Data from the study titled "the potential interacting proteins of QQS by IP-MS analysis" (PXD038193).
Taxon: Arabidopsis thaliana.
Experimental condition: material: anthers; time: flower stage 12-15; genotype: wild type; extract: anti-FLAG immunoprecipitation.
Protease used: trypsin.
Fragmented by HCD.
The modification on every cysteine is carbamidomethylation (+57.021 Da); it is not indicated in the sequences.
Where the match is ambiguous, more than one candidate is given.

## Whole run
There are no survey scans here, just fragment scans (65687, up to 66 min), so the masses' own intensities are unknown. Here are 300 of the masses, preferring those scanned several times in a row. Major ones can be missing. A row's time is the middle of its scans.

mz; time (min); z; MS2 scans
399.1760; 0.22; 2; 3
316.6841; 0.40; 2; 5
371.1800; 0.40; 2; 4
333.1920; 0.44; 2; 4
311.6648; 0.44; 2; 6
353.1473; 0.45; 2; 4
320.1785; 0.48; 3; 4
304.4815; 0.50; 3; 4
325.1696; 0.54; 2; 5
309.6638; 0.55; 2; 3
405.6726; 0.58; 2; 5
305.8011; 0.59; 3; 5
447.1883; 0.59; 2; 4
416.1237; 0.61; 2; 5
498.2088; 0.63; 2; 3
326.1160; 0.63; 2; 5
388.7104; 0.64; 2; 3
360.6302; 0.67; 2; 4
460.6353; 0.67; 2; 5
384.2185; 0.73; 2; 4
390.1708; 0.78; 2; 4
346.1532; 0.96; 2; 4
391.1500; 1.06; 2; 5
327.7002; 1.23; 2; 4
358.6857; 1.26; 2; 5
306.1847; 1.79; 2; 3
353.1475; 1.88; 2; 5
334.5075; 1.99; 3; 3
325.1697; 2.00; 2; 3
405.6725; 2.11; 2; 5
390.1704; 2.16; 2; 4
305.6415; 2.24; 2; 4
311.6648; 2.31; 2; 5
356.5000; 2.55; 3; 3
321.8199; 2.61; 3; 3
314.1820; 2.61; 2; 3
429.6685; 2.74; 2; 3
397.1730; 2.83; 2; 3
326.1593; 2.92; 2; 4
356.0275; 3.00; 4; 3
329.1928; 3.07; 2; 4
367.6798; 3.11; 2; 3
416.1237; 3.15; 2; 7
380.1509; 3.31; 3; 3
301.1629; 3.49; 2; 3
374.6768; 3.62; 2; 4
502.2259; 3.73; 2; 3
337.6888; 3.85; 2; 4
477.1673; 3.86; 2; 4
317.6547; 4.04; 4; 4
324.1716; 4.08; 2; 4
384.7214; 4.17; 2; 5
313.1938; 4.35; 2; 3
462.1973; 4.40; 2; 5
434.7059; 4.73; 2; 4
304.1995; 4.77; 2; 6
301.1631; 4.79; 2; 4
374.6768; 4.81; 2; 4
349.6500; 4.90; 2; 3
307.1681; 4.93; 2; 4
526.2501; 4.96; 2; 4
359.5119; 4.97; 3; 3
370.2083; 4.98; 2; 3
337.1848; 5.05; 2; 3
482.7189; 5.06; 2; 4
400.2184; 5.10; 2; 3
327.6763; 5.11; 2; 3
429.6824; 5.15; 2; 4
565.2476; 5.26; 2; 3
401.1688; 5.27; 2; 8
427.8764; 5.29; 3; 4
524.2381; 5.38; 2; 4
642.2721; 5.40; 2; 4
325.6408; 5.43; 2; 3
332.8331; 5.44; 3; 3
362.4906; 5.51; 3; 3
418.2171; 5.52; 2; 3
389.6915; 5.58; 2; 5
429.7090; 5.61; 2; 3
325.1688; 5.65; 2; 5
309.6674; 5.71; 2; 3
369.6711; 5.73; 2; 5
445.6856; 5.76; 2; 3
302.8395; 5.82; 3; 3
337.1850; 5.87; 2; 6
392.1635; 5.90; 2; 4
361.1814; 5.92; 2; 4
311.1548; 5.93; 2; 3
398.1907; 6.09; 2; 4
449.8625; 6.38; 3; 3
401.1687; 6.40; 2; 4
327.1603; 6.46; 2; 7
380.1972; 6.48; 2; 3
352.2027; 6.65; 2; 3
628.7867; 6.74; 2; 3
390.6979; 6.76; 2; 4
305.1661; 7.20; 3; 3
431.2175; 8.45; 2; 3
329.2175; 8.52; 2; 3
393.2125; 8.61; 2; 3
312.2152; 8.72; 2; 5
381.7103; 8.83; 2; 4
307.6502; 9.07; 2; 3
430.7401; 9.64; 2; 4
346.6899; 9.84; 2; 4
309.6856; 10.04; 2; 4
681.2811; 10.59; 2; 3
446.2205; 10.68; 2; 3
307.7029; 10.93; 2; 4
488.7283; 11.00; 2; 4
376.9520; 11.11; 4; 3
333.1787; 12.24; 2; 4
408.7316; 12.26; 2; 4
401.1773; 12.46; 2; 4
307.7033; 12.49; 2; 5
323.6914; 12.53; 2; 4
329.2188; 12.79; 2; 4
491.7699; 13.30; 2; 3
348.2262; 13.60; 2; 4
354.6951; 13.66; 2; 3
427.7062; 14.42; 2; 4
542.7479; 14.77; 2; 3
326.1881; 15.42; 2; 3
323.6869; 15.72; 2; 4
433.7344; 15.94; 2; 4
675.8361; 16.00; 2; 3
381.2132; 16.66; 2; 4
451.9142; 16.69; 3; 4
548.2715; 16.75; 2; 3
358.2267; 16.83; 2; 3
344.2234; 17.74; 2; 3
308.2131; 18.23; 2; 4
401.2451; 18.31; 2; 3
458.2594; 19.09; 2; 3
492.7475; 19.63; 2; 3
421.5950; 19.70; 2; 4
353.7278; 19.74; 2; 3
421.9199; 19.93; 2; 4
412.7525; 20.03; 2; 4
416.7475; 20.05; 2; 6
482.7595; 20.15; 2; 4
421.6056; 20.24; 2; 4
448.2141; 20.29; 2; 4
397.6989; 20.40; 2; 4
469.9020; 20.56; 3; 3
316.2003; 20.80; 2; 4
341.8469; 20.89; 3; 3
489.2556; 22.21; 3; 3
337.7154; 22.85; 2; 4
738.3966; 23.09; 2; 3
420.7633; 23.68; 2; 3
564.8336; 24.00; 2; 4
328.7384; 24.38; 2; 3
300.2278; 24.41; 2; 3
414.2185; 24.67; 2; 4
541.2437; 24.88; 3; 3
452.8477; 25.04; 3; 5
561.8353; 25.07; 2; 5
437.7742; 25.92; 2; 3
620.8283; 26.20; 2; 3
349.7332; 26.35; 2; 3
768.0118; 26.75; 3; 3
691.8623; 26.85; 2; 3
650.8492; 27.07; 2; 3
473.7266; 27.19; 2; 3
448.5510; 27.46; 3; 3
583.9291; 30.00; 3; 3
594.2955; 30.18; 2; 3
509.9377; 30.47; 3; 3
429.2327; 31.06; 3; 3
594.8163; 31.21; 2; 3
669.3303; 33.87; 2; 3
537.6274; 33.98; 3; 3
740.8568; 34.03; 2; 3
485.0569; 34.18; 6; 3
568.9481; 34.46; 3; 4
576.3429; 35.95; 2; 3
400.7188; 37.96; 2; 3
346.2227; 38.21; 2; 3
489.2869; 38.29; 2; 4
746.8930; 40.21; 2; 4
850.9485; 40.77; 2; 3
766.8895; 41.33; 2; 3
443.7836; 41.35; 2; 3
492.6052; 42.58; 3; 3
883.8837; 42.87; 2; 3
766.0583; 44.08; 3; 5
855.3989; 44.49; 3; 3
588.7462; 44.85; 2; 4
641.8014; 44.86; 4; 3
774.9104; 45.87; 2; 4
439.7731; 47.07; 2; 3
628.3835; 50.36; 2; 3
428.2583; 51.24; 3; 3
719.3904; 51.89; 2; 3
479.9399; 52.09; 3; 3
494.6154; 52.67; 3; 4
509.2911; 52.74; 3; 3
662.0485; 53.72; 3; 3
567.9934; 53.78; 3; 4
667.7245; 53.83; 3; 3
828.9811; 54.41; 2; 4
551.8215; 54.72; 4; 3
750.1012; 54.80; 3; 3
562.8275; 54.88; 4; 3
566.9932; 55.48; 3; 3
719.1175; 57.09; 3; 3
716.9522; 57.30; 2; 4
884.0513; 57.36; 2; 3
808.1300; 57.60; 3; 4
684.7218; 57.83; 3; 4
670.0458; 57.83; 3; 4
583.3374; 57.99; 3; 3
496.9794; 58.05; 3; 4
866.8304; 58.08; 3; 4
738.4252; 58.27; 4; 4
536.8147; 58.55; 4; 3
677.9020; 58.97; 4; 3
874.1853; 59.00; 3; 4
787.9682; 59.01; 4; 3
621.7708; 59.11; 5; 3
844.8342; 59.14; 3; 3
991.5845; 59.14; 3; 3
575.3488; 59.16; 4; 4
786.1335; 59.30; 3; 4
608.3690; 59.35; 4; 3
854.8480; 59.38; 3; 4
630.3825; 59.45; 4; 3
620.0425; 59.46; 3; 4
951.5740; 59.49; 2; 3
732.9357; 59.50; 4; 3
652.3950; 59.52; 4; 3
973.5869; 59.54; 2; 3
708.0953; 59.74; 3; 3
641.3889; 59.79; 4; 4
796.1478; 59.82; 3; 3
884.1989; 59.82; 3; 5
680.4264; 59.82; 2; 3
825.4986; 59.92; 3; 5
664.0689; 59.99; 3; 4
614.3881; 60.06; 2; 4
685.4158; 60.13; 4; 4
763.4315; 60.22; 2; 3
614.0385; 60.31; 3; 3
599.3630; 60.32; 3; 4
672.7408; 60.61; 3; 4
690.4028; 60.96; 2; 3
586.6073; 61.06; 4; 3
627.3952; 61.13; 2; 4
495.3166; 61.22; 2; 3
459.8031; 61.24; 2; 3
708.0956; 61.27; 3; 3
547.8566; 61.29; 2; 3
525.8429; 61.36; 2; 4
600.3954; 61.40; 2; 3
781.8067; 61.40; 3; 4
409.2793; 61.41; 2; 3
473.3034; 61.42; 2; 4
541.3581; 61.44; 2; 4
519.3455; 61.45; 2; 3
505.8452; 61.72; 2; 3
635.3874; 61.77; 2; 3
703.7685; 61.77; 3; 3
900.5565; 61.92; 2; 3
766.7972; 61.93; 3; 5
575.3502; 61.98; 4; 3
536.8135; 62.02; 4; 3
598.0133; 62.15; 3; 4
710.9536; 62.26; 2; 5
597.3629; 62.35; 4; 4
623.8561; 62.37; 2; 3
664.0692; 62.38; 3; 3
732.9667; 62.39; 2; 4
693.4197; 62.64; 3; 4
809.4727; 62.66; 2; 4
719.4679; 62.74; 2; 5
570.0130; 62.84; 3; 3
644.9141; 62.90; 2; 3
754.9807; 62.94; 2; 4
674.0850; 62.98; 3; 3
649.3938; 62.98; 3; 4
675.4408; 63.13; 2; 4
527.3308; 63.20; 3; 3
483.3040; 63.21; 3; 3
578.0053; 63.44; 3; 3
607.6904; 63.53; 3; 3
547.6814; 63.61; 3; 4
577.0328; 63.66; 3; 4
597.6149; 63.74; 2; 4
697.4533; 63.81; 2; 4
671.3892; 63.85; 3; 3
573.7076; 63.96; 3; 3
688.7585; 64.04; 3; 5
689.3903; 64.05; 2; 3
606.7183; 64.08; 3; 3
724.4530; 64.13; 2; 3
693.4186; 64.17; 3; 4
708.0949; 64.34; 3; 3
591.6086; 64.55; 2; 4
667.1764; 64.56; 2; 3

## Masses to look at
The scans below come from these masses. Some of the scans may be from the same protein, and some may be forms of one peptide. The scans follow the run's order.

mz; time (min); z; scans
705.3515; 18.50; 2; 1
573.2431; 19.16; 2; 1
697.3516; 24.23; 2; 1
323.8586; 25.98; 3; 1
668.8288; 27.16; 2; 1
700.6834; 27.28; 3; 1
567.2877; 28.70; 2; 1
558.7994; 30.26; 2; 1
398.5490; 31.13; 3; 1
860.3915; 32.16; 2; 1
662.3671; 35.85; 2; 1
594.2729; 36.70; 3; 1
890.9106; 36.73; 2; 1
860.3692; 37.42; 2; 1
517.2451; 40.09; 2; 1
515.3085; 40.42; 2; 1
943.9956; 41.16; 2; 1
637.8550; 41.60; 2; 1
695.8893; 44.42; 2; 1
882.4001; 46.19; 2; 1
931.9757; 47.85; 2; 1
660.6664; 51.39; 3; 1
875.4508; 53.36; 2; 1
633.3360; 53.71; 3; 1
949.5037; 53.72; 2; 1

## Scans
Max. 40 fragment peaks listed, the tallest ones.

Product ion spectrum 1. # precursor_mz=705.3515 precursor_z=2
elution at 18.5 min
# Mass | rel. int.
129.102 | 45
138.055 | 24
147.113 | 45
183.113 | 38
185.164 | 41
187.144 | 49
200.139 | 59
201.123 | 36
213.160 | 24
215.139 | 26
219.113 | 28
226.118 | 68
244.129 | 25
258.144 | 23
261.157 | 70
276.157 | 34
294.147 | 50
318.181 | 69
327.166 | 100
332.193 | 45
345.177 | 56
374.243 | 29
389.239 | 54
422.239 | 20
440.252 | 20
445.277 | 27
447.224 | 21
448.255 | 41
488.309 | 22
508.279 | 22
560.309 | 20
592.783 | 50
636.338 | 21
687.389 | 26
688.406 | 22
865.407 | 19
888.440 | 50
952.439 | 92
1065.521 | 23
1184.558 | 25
Top hit: GSVTISNDGATIM[+15.9949]K [99%]
Source protein: T-complex protein 1 subunit eta (CCT7, Q9SF16)
Peak identities: y1 +K at 147.11; y2 +M[+15.9949] at 294.15; y4 +TI at 508.28; y6 +GA at 636.34; y8 +ND at 865.41; y9 +S at 952.44; y10 +I at 1065.52; b3 +GSV at 244.13; b4 +T at 345.18; y1-18 at 129.10; y9-64 at 888.44; b3-18 at 226.12; b4-18 at 327.17; b5-18 at 440.25

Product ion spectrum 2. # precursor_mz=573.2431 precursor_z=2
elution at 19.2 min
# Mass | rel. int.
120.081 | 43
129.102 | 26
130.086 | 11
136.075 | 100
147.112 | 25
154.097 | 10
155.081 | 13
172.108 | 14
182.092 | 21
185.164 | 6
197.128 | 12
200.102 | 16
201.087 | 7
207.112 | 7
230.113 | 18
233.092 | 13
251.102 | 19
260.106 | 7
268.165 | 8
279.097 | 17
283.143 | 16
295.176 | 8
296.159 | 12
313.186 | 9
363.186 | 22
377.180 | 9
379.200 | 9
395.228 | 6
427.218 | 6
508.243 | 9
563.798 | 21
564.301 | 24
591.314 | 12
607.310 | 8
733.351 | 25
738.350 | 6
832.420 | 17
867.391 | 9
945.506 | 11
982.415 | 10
Top hit: YDEMVETMK [90%]
Source protein: 14-3-3-like protein GF14 iota (GRF12, Q9C5W6)
Peak identities: y1 +K at 147.11; y3 +TM at 379.20; y4 +E at 508.24; y5 +V at 607.31; y6 +M at 738.35; y7 +E at 867.39; y8 +D at 982.42; b2 +YD at 279.10; y1-18 at 129.10; y1-17 at 130.09; a2 at 251.10; imm Y at 136.08

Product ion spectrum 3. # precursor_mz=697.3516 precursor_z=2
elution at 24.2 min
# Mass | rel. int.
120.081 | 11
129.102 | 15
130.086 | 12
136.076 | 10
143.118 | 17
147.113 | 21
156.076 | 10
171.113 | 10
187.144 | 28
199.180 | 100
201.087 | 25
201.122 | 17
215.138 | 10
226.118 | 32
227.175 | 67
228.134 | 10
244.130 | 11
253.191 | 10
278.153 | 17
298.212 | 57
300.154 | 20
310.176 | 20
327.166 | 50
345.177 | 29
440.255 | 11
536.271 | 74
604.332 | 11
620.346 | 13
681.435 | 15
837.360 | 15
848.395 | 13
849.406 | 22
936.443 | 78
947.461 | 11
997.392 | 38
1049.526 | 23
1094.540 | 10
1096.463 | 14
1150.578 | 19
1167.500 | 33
Relative to scan 1, this peptide measures about 16.00 Da lighter. Shared peaks include that scan's b3, b4 and y1. Shifted by that mass: that scan's y2 to 278.15, y6 to 620.35, y8 to 849.41, y9 to 936.44, y10 to 1049.53.
Top hit: GSVTISNDGATIMK [99%]
Source protein: T-complex protein 1 subunit eta (CCT7, Q9SF16)
Peak identities: y1 +K at 147.11; y2 +M at 278.15; y6 at 620.35; y8 +ND at 849.41; y9 +S at 936.44; y10 +I at 1049.53; y11 +T at 1150.58; b3 +GSV at 244.13; b4 +T at 345.18; y1-18 at 129.10; y1-17 at 130.09; b3-18 at 226.12; b4-18 at 327.17; b5-18 at 440.26
Likely co-fragmented peptide: IIAVCADDPEYK/2 at m/z 697.33, with b2 at 227.18; b3 at 298.21; y2 at 310.18; y4 at 536.27; y7 at 837.36; y8 at 997.39; y9 at 1096.46; y10 at 1167.50

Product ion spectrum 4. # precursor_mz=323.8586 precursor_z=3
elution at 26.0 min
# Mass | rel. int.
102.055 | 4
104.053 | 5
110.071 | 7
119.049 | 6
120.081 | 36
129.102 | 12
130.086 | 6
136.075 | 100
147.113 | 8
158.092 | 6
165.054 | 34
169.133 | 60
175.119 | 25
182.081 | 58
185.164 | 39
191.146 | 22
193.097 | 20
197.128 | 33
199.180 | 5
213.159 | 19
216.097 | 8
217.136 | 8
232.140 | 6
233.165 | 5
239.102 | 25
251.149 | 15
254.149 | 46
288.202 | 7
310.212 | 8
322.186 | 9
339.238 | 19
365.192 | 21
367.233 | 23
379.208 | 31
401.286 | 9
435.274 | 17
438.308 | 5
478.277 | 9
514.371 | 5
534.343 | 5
Top hit: IHNLIFGR [99%]
Source protein: Oxysterol-binding protein-related protein 3C (ORP3C, Q93Y40)
Peak identities: y1 +R at 175.12; y2 +G at 232.14; y3 +F at 379.21; b2 +IH at 251.15; b3 +N at 365.19; b4 +L at 478.28; y1-17 at 158.09; imm H at 110.07; imm F at 120.08

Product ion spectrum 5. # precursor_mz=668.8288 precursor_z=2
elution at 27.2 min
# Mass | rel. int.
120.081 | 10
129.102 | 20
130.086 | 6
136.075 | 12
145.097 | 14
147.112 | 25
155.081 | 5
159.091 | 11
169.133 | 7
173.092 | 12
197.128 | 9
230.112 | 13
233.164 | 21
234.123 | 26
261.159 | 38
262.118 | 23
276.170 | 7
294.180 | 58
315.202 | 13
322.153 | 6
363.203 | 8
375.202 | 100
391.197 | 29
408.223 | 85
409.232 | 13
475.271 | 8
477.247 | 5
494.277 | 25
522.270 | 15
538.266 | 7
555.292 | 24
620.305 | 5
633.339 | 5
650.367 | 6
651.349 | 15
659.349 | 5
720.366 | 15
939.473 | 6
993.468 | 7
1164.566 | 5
Top hit: ATSGEATVFYYK [65%]; else something else [35%]
Source protein: 14-3-3-like protein GF14 iota (GRF12, Q9C5W6), if the peptide is right
Peak identities: y1 +K at 147.11; y4 +FYY at 620.31; y10 at 1164.57; b2 +AT at 173.09; y1-18 at 129.10; y1-17 at 130.09; b2-18 at 155.08; a2 at 145.10; imm F at 120.08; imm Y at 136.08

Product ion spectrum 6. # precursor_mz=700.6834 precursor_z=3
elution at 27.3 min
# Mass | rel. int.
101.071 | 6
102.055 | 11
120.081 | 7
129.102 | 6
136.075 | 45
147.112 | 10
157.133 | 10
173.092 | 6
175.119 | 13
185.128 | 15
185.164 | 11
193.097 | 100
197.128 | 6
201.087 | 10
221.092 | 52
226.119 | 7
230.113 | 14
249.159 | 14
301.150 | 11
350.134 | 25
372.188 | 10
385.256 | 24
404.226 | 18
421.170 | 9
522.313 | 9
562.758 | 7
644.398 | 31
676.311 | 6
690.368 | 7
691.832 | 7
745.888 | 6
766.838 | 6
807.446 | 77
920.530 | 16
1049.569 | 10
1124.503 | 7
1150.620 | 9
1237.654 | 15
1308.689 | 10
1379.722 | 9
Top hit: GYEAATQAASTELPSTHPIR [99%]
Source protein: 14-3-3-like protein GF14 iota (GRF12, Q9C5W6)
Peak identities: y1 +R at 175.12; y3 +PI at 385.26; y4 +H at 522.31; y7 +PST at 807.45; y7^2 at 404.23; y8 +L at 920.53; y9 +E at 1049.57; y10 +T at 1150.62; y11 +S at 1237.65; y12 +A at 1308.69; y13 +A at 1379.72; y13^2 at 690.37; b2 +GY at 221.09; b3 +E at 350.13; b4 +A at 421.17; y14-17^2 at 745.89; a2 at 193.10; AT internal at 173.09; EA internal at 201.09; TQ internal at 230.11; ATQ internal at 301.15; AATQ internal at 372.19; imm Q at 101.07; imm E at 102.06; imm Y at 136.08

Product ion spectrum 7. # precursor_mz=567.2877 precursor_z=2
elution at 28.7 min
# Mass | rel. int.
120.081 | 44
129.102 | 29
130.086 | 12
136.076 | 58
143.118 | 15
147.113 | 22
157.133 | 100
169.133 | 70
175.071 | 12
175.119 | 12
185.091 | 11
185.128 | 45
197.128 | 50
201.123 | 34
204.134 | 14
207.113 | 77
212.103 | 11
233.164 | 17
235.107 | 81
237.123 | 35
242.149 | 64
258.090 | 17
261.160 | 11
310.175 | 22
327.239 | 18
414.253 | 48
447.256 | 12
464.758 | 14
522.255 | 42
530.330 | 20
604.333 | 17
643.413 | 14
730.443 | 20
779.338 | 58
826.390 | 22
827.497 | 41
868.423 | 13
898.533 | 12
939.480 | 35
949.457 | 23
Top hit: AIGLPCPDYK [99%]
Source protein: hypothetical protein (At5g44730, A0A178UJ81)
Peak identities: y1 +K at 147.11; y2 +Y at 310.18; y4 +PD at 522.26; y6 +PC at 779.34; b2 +AI at 185.13; b3 +G at 242.15; y1-18 at 129.10; y1-17 at 130.09; a2 at 157.13; imm Y at 136.08

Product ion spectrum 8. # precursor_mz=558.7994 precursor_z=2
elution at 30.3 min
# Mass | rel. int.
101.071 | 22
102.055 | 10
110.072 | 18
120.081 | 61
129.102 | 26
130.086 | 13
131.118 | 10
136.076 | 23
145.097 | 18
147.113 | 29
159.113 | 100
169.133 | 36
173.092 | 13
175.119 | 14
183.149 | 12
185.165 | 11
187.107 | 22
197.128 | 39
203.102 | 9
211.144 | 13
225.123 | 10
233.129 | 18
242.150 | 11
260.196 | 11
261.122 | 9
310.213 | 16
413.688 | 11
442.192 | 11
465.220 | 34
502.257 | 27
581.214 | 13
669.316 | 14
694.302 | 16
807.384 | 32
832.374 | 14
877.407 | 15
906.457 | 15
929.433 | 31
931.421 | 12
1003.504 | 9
Top hit: IPVLLCCNK [99%]
Source protein: Signal recognition particle receptor subunit beta (C24_LOCUS21274, A0A5S9Y1P0)
Peak identities: y1 +K at 147.11; y4 +CCN at 581.21; y5 +L at 694.30; y6 +L at 807.38; y7 +V at 906.46; y8 +P at 1003.50; y8^2 at 502.26; b2 +IP at 211.14; b3 +V at 310.21; y1-18 at 129.10; y1-17 at 130.09; a2 at 183.15

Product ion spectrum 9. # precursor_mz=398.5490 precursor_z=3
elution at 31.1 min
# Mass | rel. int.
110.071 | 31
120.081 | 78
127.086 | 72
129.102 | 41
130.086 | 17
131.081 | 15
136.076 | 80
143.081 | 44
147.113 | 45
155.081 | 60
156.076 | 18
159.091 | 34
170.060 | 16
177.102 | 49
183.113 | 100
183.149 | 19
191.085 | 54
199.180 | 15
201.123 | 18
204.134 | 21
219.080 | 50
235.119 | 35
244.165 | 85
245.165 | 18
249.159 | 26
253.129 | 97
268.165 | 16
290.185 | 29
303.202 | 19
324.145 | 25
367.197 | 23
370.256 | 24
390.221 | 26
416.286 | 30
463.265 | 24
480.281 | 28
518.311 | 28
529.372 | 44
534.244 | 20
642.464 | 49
Top hit: EVWHLADVPK [90%]
Source protein: Oxysterol-binding protein-related protein 3C (ORP3C, Q93Y40)
Peak identities: y1 +K at 147.11; y2 +P at 244.17; y7^2 at 390.22; y1-18 at 129.10; y1-17 at 130.09; b4-18 at 534.24; a2 at 201.12; imm H at 110.07; imm W at 159.09

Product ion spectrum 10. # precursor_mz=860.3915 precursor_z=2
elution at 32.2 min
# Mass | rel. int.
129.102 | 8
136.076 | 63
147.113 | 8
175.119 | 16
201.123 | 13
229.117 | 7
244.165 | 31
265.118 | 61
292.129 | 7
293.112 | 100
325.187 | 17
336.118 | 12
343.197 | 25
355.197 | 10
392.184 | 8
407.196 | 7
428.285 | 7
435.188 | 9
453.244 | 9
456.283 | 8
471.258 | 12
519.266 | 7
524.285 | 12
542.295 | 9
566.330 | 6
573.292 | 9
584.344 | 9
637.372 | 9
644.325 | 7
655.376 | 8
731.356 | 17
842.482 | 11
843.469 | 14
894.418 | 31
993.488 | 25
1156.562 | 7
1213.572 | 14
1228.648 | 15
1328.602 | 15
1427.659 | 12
Top hit: YEVDGYVYSAAEEPK [99%]
Source protein: Oxysterol-binding protein-related protein 3C (ORP3C, Q93Y40)
Peak identities: y1 +K at 147.11; y2 +P at 244.17; y5 +AEE at 573.29; y6 +A at 644.33; y7 +S at 731.36; y8 +Y at 894.42; y9 +V at 993.49; y10 +Y at 1156.56; y11 +G at 1213.57; y12 +D at 1328.60; y13 +V at 1427.66; b2 +YE at 293.11; b3 +V at 392.18; y1-18 at 129.10; y3-18 at 355.20; a2 at 265.12; EV-28 internal at 201.12; EV internal at 229.12; DGY internal at 336.12; VDGY internal at 435.19; imm Y at 136.08

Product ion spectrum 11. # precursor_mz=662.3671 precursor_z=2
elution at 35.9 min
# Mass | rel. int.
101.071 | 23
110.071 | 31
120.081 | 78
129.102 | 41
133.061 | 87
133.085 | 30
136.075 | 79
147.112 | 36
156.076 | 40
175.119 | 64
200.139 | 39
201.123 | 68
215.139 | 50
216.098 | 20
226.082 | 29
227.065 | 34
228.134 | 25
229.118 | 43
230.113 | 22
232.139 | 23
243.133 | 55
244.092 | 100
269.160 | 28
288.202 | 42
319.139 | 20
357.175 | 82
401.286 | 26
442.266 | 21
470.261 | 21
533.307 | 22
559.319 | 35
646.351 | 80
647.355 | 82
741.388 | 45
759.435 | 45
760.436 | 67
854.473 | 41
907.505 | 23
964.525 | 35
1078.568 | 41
Top hit: IENIITQSGVIH [99%]
Source protein: SNF1-related protein kinase regulatory subunit gamma-1 (KING1, Q8LBB2)
Peak identities: y1 +H at 156.08; y2 +I at 269.16; y7 at 741.39; y8 +I at 854.47; b2 +IE at 243.13; b3 +N at 357.18; b4 +I at 470.26; a2 at 215.14; a4 at 442.27; imm Q at 101.07; imm H at 110.07

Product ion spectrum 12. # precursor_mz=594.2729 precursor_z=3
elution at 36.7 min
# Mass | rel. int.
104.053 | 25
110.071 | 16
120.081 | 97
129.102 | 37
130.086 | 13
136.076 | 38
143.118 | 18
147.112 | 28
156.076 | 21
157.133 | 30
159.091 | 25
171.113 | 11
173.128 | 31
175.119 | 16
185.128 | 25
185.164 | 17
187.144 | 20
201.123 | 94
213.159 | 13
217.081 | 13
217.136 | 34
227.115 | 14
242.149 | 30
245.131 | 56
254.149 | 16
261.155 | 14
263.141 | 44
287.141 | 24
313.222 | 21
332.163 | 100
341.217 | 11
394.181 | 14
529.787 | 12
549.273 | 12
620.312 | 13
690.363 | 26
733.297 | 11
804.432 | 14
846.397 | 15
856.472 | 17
Top hit: QLCDNAGFDATDVLNK [60%]; else something else [40%]
Source protein: T-complex protein 1 subunit eta (CCT7, Q9SF16), if the peptide is right
Peak identities: y1 +K at 147.11; y2 +N at 261.16; b2 +QL at 242.15; y1-18 at 129.10; y1-17 at 130.09; imm F at 120.08

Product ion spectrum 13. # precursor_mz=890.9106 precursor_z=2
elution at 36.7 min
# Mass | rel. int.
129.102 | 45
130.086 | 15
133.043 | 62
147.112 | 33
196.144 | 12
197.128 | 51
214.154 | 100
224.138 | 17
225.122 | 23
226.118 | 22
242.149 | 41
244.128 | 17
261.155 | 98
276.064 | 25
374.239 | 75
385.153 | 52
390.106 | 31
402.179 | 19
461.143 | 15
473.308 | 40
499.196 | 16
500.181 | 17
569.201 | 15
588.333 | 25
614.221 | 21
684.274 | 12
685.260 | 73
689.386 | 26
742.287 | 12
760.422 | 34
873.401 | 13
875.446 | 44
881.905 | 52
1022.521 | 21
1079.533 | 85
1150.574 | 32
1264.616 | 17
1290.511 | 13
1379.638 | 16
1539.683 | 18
Top hit: QLCDNAGFDATDVLNK [99%]
Source protein: T-complex protein 1 subunit eta (CCT7, Q9SF16)
Peak identities: y1 +K at 147.11; y2 +N at 261.16; y3 +L at 374.24; y4 +V at 473.31; y5 +D at 588.33; y6 +T at 689.39; y7 +A at 760.42; y8 +D at 875.45; y9 +F at 1022.52; y10 +G at 1079.53; y11 +A at 1150.57; y12 +N at 1264.62; y13 +D at 1379.64; y14 +C at 1539.68; b2 +QL at 242.15; b3 +C at 402.18; y1-18 at 129.10; y1-17 at 130.09; y2-17 at 244.13; b2-18 at 224.14; b2-17 at 225.12; b3-17 at 385.15; b4-18 at 499.20; b4-17 at 500.18; b5-17 at 614.22; b6-18 at 684.27; b6-17 at 685.26; b7-17 at 742.29; b12-18 at 1290.51; a2 at 214.15; parent-18^2 at 881.91; CD internal at 276.06; CDN internal at 390.11; CDNA internal at 461.14; imm C(cam) at 133.04

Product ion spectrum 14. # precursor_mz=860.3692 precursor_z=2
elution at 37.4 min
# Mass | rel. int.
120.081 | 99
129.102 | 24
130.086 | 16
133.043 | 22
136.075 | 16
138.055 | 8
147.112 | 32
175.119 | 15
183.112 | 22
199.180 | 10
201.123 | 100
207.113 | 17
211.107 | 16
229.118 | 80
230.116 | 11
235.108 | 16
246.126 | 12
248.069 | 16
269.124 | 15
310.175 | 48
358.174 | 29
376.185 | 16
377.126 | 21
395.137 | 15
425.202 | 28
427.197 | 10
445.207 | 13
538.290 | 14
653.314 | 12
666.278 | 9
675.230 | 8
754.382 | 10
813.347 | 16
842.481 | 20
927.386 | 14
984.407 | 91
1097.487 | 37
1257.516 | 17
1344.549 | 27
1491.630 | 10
Top hit: EVFSCLGNCDLDYK [99%]
Source protein: F18B13.11 protein (F19K16.1, Q9S7T4)
Peak identities: y1 +K at 147.11; y2 +Y at 310.18; y3 +D at 425.20; y4 +L at 538.29; y5 +D at 653.31; y6 +C at 813.35; y7 +N at 927.39; y8 +G at 984.41; y9 +L at 1097.49; y10 +C at 1257.52; y11 +S at 1344.55; y12 +F at 1491.63; b2 +EV at 229.12; b3 +F at 376.19; y1-18 at 129.10; y1-17 at 130.09; b2-18 at 211.11; b3-18 at 358.17; b4-18 at 445.21; a2 at 201.12; FS-28 internal at 207.11; FS internal at 235.11; SC internal at 248.07; FSC-18 internal at 377.13; FSC internal at 395.14; imm F at 120.08; imm C(cam) at 133.04; imm Y at 136.08

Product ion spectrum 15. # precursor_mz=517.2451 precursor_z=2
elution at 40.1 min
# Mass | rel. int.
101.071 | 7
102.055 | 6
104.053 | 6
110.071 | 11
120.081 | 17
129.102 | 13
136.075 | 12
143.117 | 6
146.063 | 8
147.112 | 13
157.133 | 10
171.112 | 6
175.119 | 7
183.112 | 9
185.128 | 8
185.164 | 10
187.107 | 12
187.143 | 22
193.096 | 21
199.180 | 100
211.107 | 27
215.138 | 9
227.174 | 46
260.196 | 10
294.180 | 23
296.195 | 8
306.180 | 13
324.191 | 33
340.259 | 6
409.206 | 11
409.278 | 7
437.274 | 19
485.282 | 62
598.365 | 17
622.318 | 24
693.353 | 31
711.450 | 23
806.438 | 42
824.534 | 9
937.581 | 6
Top hit: [+42.0106]-MENLEDLK [90%]
Source protein: Signal recognition particle receptor subunit beta (C24_LOCUS21274, A0A5S9Y1P0)
Peak identities: y1 +K at 147.11; y2 +L at 260.20; y1-18 at 129.10; a1 at 146.06; imm E at 102.06; imm M at 104.05

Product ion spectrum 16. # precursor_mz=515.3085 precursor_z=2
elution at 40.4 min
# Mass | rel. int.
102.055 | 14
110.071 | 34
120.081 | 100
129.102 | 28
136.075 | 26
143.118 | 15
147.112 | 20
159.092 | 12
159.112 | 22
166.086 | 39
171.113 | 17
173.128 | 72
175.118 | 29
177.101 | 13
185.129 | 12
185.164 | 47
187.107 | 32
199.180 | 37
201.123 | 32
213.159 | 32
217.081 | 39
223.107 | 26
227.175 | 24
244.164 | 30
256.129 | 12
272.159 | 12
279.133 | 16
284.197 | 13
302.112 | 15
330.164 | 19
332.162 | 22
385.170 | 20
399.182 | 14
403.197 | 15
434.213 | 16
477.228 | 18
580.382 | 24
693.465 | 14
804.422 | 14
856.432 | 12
Top hit: KPIIGAINGF [80%]; else something else [20%]
Source protein: Probable enoyl-CoA hydratase 1, peroxisomal (ECHIA, Q6NL24), if the peptide is right
Peak identities: y1 +F at 166.09; y2 +G at 223.11; b6 at 580.38; b7 +I at 693.47; IIG internal at 284.20; imm F at 120.08

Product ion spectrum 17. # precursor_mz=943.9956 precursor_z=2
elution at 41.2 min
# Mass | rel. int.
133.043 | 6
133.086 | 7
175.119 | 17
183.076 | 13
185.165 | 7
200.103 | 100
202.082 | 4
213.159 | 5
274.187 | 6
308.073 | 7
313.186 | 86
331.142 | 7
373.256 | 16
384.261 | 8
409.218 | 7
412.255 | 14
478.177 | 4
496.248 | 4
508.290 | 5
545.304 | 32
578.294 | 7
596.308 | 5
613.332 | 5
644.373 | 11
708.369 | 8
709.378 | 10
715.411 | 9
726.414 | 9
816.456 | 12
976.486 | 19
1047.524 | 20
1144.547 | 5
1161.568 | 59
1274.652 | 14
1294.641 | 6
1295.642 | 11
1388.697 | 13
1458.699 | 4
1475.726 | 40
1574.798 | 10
Top hit: AQLVSNINACTAVGDVVR [99%]
Source protein: T-complex protein 1 subunit eta (CCT7, Q9SF16)
Peak identities: y1 +R at 175.12; y2 +V at 274.19; y3 +V at 373.26; y5 +GD at 545.30; y6 +V at 644.37; y7 +A at 715.41; y8 +T at 816.46; y9 +C at 976.49; y10 +A at 1047.52; y11 +N at 1161.57; y12 +I at 1274.65; y13 +N at 1388.70; y14 +S at 1475.73; y15 +V at 1574.80; b2 +AQ at 200.10; b3 +L at 313.19; b4 +V at 412.26; b6 +SN at 613.33; b7 +I at 726.41; y11-17 at 1144.55; y14-17 at 1458.70; b2-17 at 183.08; b6-17 at 596.31; a4 at 384.26; LV-28 internal at 185.17; SN internal at 202.08; LV internal at 213.16; imm C(cam) at 133.04
Likely co-fragmented peptide: AVCM[+15.9949]ISNNTAVAEVFSR/2 at m/z 942.95, with b3 at 331.14; y3 at 409.22; b4 at 478.18; y4 at 508.29; y6 at 708.37; y12 at 1294.64

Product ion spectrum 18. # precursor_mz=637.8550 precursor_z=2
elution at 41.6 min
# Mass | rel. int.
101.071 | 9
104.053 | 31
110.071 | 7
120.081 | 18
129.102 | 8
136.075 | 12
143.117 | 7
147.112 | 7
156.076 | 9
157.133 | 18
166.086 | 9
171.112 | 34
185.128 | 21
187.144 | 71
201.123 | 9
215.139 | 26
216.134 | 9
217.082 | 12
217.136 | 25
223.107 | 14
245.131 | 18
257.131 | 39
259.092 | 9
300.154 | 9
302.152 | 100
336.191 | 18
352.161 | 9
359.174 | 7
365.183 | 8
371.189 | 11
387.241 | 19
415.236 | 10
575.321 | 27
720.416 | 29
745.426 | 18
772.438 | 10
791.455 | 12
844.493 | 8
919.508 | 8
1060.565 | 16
Top hit: TLSEVGLPIMSK [99%]
Source protein: SNF1-related protein kinase regulatory subunit gamma-1 (KING1, Q8LBB2)
Peak identities: y1 +K at 147.11; y3 +MS at 365.18; y5 +PI at 575.32; y7 +GL at 745.43; y8 +V at 844.49; y10 +SE at 1060.57; b2 +TL at 215.14; y1-18 at 129.10; y2-18 at 216.13; y6-17^2 at 336.19; a2 at 187.14; imm M at 104.05

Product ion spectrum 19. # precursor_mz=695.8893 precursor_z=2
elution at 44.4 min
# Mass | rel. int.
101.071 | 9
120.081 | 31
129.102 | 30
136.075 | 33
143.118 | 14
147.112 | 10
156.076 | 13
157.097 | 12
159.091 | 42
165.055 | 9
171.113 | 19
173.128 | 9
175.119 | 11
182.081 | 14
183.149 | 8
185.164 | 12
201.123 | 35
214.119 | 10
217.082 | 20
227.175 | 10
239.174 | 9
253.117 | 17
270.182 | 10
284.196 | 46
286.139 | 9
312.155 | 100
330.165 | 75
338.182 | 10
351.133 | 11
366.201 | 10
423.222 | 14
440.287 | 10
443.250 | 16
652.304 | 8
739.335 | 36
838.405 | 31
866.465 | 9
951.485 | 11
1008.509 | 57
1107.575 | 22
Top hit: GLIVGLVSNAEYR [99%]
Source protein: hypothetical protein (At5g44730, A0A178UJ81)
Peak identities: y1 +R at 175.12; y2 +Y at 338.18; y5 +NAE at 652.30; y6 +S at 739.34; y7 +V at 838.41; y8 +L at 951.49; y9 +G at 1008.51; y10 +V at 1107.58; b2 +GL at 171.11; b3 +I at 284.20; b5 +VG at 440.29; a2 at 143.12; IVG internal at 270.18; imm Y at 136.08

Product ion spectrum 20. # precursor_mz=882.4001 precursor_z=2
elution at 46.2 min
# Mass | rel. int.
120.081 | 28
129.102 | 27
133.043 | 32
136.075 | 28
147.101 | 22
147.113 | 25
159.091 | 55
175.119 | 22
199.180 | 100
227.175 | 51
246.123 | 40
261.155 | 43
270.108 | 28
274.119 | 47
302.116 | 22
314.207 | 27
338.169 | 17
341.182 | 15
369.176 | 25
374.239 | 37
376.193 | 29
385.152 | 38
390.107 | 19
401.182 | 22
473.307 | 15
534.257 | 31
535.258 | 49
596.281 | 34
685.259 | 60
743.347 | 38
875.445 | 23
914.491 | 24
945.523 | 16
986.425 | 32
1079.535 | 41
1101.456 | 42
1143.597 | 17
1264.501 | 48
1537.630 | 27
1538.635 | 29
Relative to scan 13, the neutral mass is about 17.02 Da lighter. Shared peaks include scan 13's y1, y2, y3, y4, y8 and y10. Moved by the same mass: that scan's b3 to 385.15.
Top hit: [-17.0265]-QLCDNAGFDATDVLNK [90%]
Source protein: T-complex protein 1 subunit eta (CCT7, Q9SF16)
Peak identities: y1 +K at 147.11; y2 +N at 261.16; y3 +L at 374.24; y4 +V at 473.31; y8 at 875.45; y10 +GF at 1079.54; b3 +[-17.0265]-QLC at 385.15; b6 +DNA at 685.26; y1-18 at 129.10; CDN internal at 390.11; imm F at 120.08; imm C(cam) at 133.04

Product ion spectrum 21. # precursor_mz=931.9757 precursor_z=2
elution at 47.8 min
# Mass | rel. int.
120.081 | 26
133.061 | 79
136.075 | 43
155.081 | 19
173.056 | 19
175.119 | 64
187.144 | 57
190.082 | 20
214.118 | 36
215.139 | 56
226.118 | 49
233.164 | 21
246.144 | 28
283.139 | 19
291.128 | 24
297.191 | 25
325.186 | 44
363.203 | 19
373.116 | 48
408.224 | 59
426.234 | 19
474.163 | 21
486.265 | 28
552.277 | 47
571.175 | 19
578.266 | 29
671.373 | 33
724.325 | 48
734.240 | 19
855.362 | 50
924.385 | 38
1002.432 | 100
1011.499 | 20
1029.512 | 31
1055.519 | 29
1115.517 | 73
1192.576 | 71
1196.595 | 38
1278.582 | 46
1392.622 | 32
Top hit: FLPNHFSSVYPGAVTIN [85%]; else something else [15%]
Source protein: Aluminum induced protein with YGL and LRDR motifs (At3g22850, Q9LIL3)
Peak identities: y1 +N at 133.06; y2 +I at 246.14; y7 at 671.37; b9 at 1029.51; b10 +Y at 1192.58; b9-18 at 1011.50; a2 at 233.16; PGA internal at 226.12; LPN internal at 325.19; PGAVT internal at 426.23; imm F at 120.08; imm Y at 136.08

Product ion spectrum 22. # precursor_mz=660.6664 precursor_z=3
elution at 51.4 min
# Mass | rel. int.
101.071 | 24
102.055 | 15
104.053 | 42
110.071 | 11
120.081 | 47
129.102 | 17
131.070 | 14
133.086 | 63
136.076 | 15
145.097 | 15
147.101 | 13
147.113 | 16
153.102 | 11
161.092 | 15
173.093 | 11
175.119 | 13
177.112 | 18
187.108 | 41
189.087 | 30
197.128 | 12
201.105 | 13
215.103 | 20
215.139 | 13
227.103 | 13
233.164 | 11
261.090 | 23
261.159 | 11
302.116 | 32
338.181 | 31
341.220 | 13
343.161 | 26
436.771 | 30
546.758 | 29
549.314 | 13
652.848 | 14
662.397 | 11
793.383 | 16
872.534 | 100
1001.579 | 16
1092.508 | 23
Top hit: DVQFLLTAPEIYHDYR [90%]
Source protein: SNF1-related protein kinase regulatory subunit gamma-1 (KING1, Q8LBB2)
Peak identities: y1 +R at 175.12; y2 +Y at 338.18; y8 at 1092.51; y8^2 at 546.76; b2 +DV at 215.10; b3 +Q at 343.16; a2 at 187.11; imm Q at 101.07; imm E at 102.06; imm H at 110.07; imm F at 120.08; imm Y at 136.08

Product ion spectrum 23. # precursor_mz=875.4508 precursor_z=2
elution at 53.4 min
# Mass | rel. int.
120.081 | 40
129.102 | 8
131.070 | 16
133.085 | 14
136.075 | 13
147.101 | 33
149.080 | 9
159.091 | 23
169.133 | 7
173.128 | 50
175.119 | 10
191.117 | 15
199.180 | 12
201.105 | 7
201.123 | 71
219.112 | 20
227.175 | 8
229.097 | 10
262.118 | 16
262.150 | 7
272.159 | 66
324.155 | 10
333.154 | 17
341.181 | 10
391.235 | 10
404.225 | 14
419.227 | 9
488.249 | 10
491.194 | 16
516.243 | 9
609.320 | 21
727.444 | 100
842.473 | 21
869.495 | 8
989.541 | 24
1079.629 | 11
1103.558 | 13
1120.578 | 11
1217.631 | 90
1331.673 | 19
Top hit: TVAFNPMFDPLLAASR [99%]
Source protein: Methionine aminopeptidase 2B (MAP2B, Q56Y85) (or a close relative)
Peak identities: y1 +R at 175.12; y2 +S at 262.15; y4 +AA at 404.23; y7 +PLL at 727.44; y8 +D at 842.47; y9 +F at 989.54; y10 +M at 1120.58; y11 +P at 1217.63; y11^2 at 609.32; y12 +N at 1331.67; b2 +TV at 201.12; b3 +A at 272.16; b4 +F at 419.23; y10-17 at 1103.56; b5-17 at 516.24; a2 at 173.13; a4 at 391.24; AF-28 internal at 191.12; LL-28 internal at 199.18; AF internal at 219.11; LL internal at 227.18; FN internal at 262.12; AFN internal at 333.15; PMFD internal at 491.19; imm F at 120.08

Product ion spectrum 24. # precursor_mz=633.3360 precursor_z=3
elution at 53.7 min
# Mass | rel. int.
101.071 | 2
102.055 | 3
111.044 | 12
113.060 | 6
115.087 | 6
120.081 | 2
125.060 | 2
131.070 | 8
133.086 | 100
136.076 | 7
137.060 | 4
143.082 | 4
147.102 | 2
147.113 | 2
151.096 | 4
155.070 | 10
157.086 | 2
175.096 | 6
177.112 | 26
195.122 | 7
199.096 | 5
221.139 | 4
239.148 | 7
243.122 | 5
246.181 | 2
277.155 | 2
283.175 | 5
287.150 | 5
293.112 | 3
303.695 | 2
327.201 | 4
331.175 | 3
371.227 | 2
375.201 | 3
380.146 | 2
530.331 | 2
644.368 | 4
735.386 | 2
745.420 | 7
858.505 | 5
Top hit: AASEYLYEILTNANVVK [90%]
Source protein: Signal recognition particle receptor subunit beta (C24_LOCUS21274, A0A5S9Y1P0)
Peak identities: y1 +K at 147.11; y2 +V at 246.18; y5 +ANV at 530.33; y6 +N at 644.37; y7 +T at 745.42; y8 +L at 858.51; b2 +AA at 143.08; a2 at 115.09; imm E at 102.06; imm Y at 136.08

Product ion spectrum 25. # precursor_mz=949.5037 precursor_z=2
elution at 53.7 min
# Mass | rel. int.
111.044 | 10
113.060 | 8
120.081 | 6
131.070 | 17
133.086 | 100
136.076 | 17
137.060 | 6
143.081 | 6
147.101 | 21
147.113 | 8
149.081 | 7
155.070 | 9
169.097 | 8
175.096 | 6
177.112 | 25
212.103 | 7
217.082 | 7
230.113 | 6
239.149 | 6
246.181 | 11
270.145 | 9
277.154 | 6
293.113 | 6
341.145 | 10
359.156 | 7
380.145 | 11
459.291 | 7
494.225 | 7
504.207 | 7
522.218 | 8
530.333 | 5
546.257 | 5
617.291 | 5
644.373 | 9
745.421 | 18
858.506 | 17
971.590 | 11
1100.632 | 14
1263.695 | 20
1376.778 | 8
The same neutral mass as scan 24, at another charge and at about the same time. Shared peaks include that scan's b2, y1, y2, y5, y6, y7 and y8.
Top hit: AASEYLYEILTNANVVK [99%]
Source protein: Signal recognition particle receptor subunit beta (C24_LOCUS21274, A0A5S9Y1P0)
Peak identities: y1 +K at 147.11; y2 +V at 246.18; y4 +NV at 459.29; y5 +A at 530.33; y6 +N at 644.37; y7 +T at 745.42; y8 +L at 858.51; y9 +I at 971.59; y10 +E at 1100.63; y11 +Y at 1263.70; y12 +L at 1376.78; b2 +AA at 143.08; b3 +S at 230.11; b4 +E at 359.16; b5 +Y at 522.22; b3-18 at 212.10; b4-18 at 341.15; b5-18 at 504.21; b6-18 at 617.29; a5 at 494.23; SE internal at 217.08; YL internal at 277.15; EY internal at 293.11; SEY internal at 380.15; imm Y at 136.08

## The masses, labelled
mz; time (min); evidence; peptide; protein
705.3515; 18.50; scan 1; GSVTISNDGATIM[+15.9949]K; CCT7
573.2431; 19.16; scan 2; YDEMVETMK; GRF12
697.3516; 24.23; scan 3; GSVTISNDGATIMK; CCT7
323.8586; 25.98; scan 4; IHNLIFGR; ORP3C
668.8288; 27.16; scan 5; ATSGEATVFYYK (uncertain); GRF12, if the peptide is right
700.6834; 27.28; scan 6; GYEAATQAASTELPSTHPIR; GRF12
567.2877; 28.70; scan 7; AIGLPCPDYK; hypothetical protein (A0A178UJ81)
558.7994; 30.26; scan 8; IPVLLCCNK; Signal recognition particle receptor subunit beta (A0A5S9Y1P0)
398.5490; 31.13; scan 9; EVWHLADVPK; ORP3C
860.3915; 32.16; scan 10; YEVDGYVYSAAEEPK; ORP3C
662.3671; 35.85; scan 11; IENIITQSGVIH; KING1
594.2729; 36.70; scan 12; QLCDNAGFDATDVLNK (uncertain); CCT7, if the peptide is right
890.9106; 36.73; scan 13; QLCDNAGFDATDVLNK; CCT7
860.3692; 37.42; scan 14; EVFSCLGNCDLDYK; F19K16.1
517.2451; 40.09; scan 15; [+42.0106]-MENLEDLK; Signal recognition particle receptor subunit beta (A0A5S9Y1P0)
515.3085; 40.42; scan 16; KPIIGAINGF (uncertain); ECHIA, if the peptide is right
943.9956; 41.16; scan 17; AQLVSNINACTAVGDVVR; CCT7
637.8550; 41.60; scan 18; TLSEVGLPIMSK; KING1
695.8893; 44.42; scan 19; GLIVGLVSNAEYR; hypothetical protein (A0A178UJ81)
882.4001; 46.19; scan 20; [-17.0265]-QLCDNAGFDATDVLNK; CCT7
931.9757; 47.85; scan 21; FLPNHFSSVYPGAVTIN; Aluminum induced protein with YGL and LRDR motifs (Q9LIL3)
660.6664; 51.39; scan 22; DVQFLLTAPEIYHDYR; KING1
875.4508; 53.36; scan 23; TVAFNPMFDPLLAASR; MAP2B (or a close relative)
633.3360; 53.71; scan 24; AASEYLYEILTNANVVK; Signal recognition particle receptor subunit beta (A0A5S9Y1P0)
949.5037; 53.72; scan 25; AASEYLYEILTNANVVK; Signal recognition particle receptor subunit beta (A0A5S9Y1P0)

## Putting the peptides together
- Scans 1, 3, 13, 17 and 20: 3 peptides of T-complex protein 1 subunit eta (CCT7, Q9SF16). These scans cover residues 23-40, 57-70 and 451-466 of its 557 residues. Scan 12 may belong here too.
- Scans 2 and 6: 2 peptides of 14-3-3-like protein GF14 iota (GRF12, Q9C5W6). These scans cover residues 26-34 and 157-176 of its 268 residues. Scan 5 may belong here too.
- Scans 4, 9 and 10: 3 peptides of Oxysterol-binding protein-related protein 3C (ORP3C, Q93Y40). These scans cover residues 229-236, 271-285 and 315-324 of its 457 residues.
- Scans 7 and 19: 2 peptides of hypothetical protein (At5g44730, A0A178UJ81). These scans cover residues 37-46 and 132-144 of its 255 residues.
- Scans 8, 15, 24 and 25: 3 peptides of Signal recognition particle receptor subunit beta (C24_LOCUS21274, A0A5S9Y1P0). These scans cover residues 27-34, 177-193 and 196-204 of its 286 residues.
- Scans 11, 18 and 22: 3 peptides of SNF1-related protein kinase regulatory subunit gamma-1 (KING1, Q8LBB2). These scans cover residues 225-236, 254-265 and 310-325 of its 424 residues.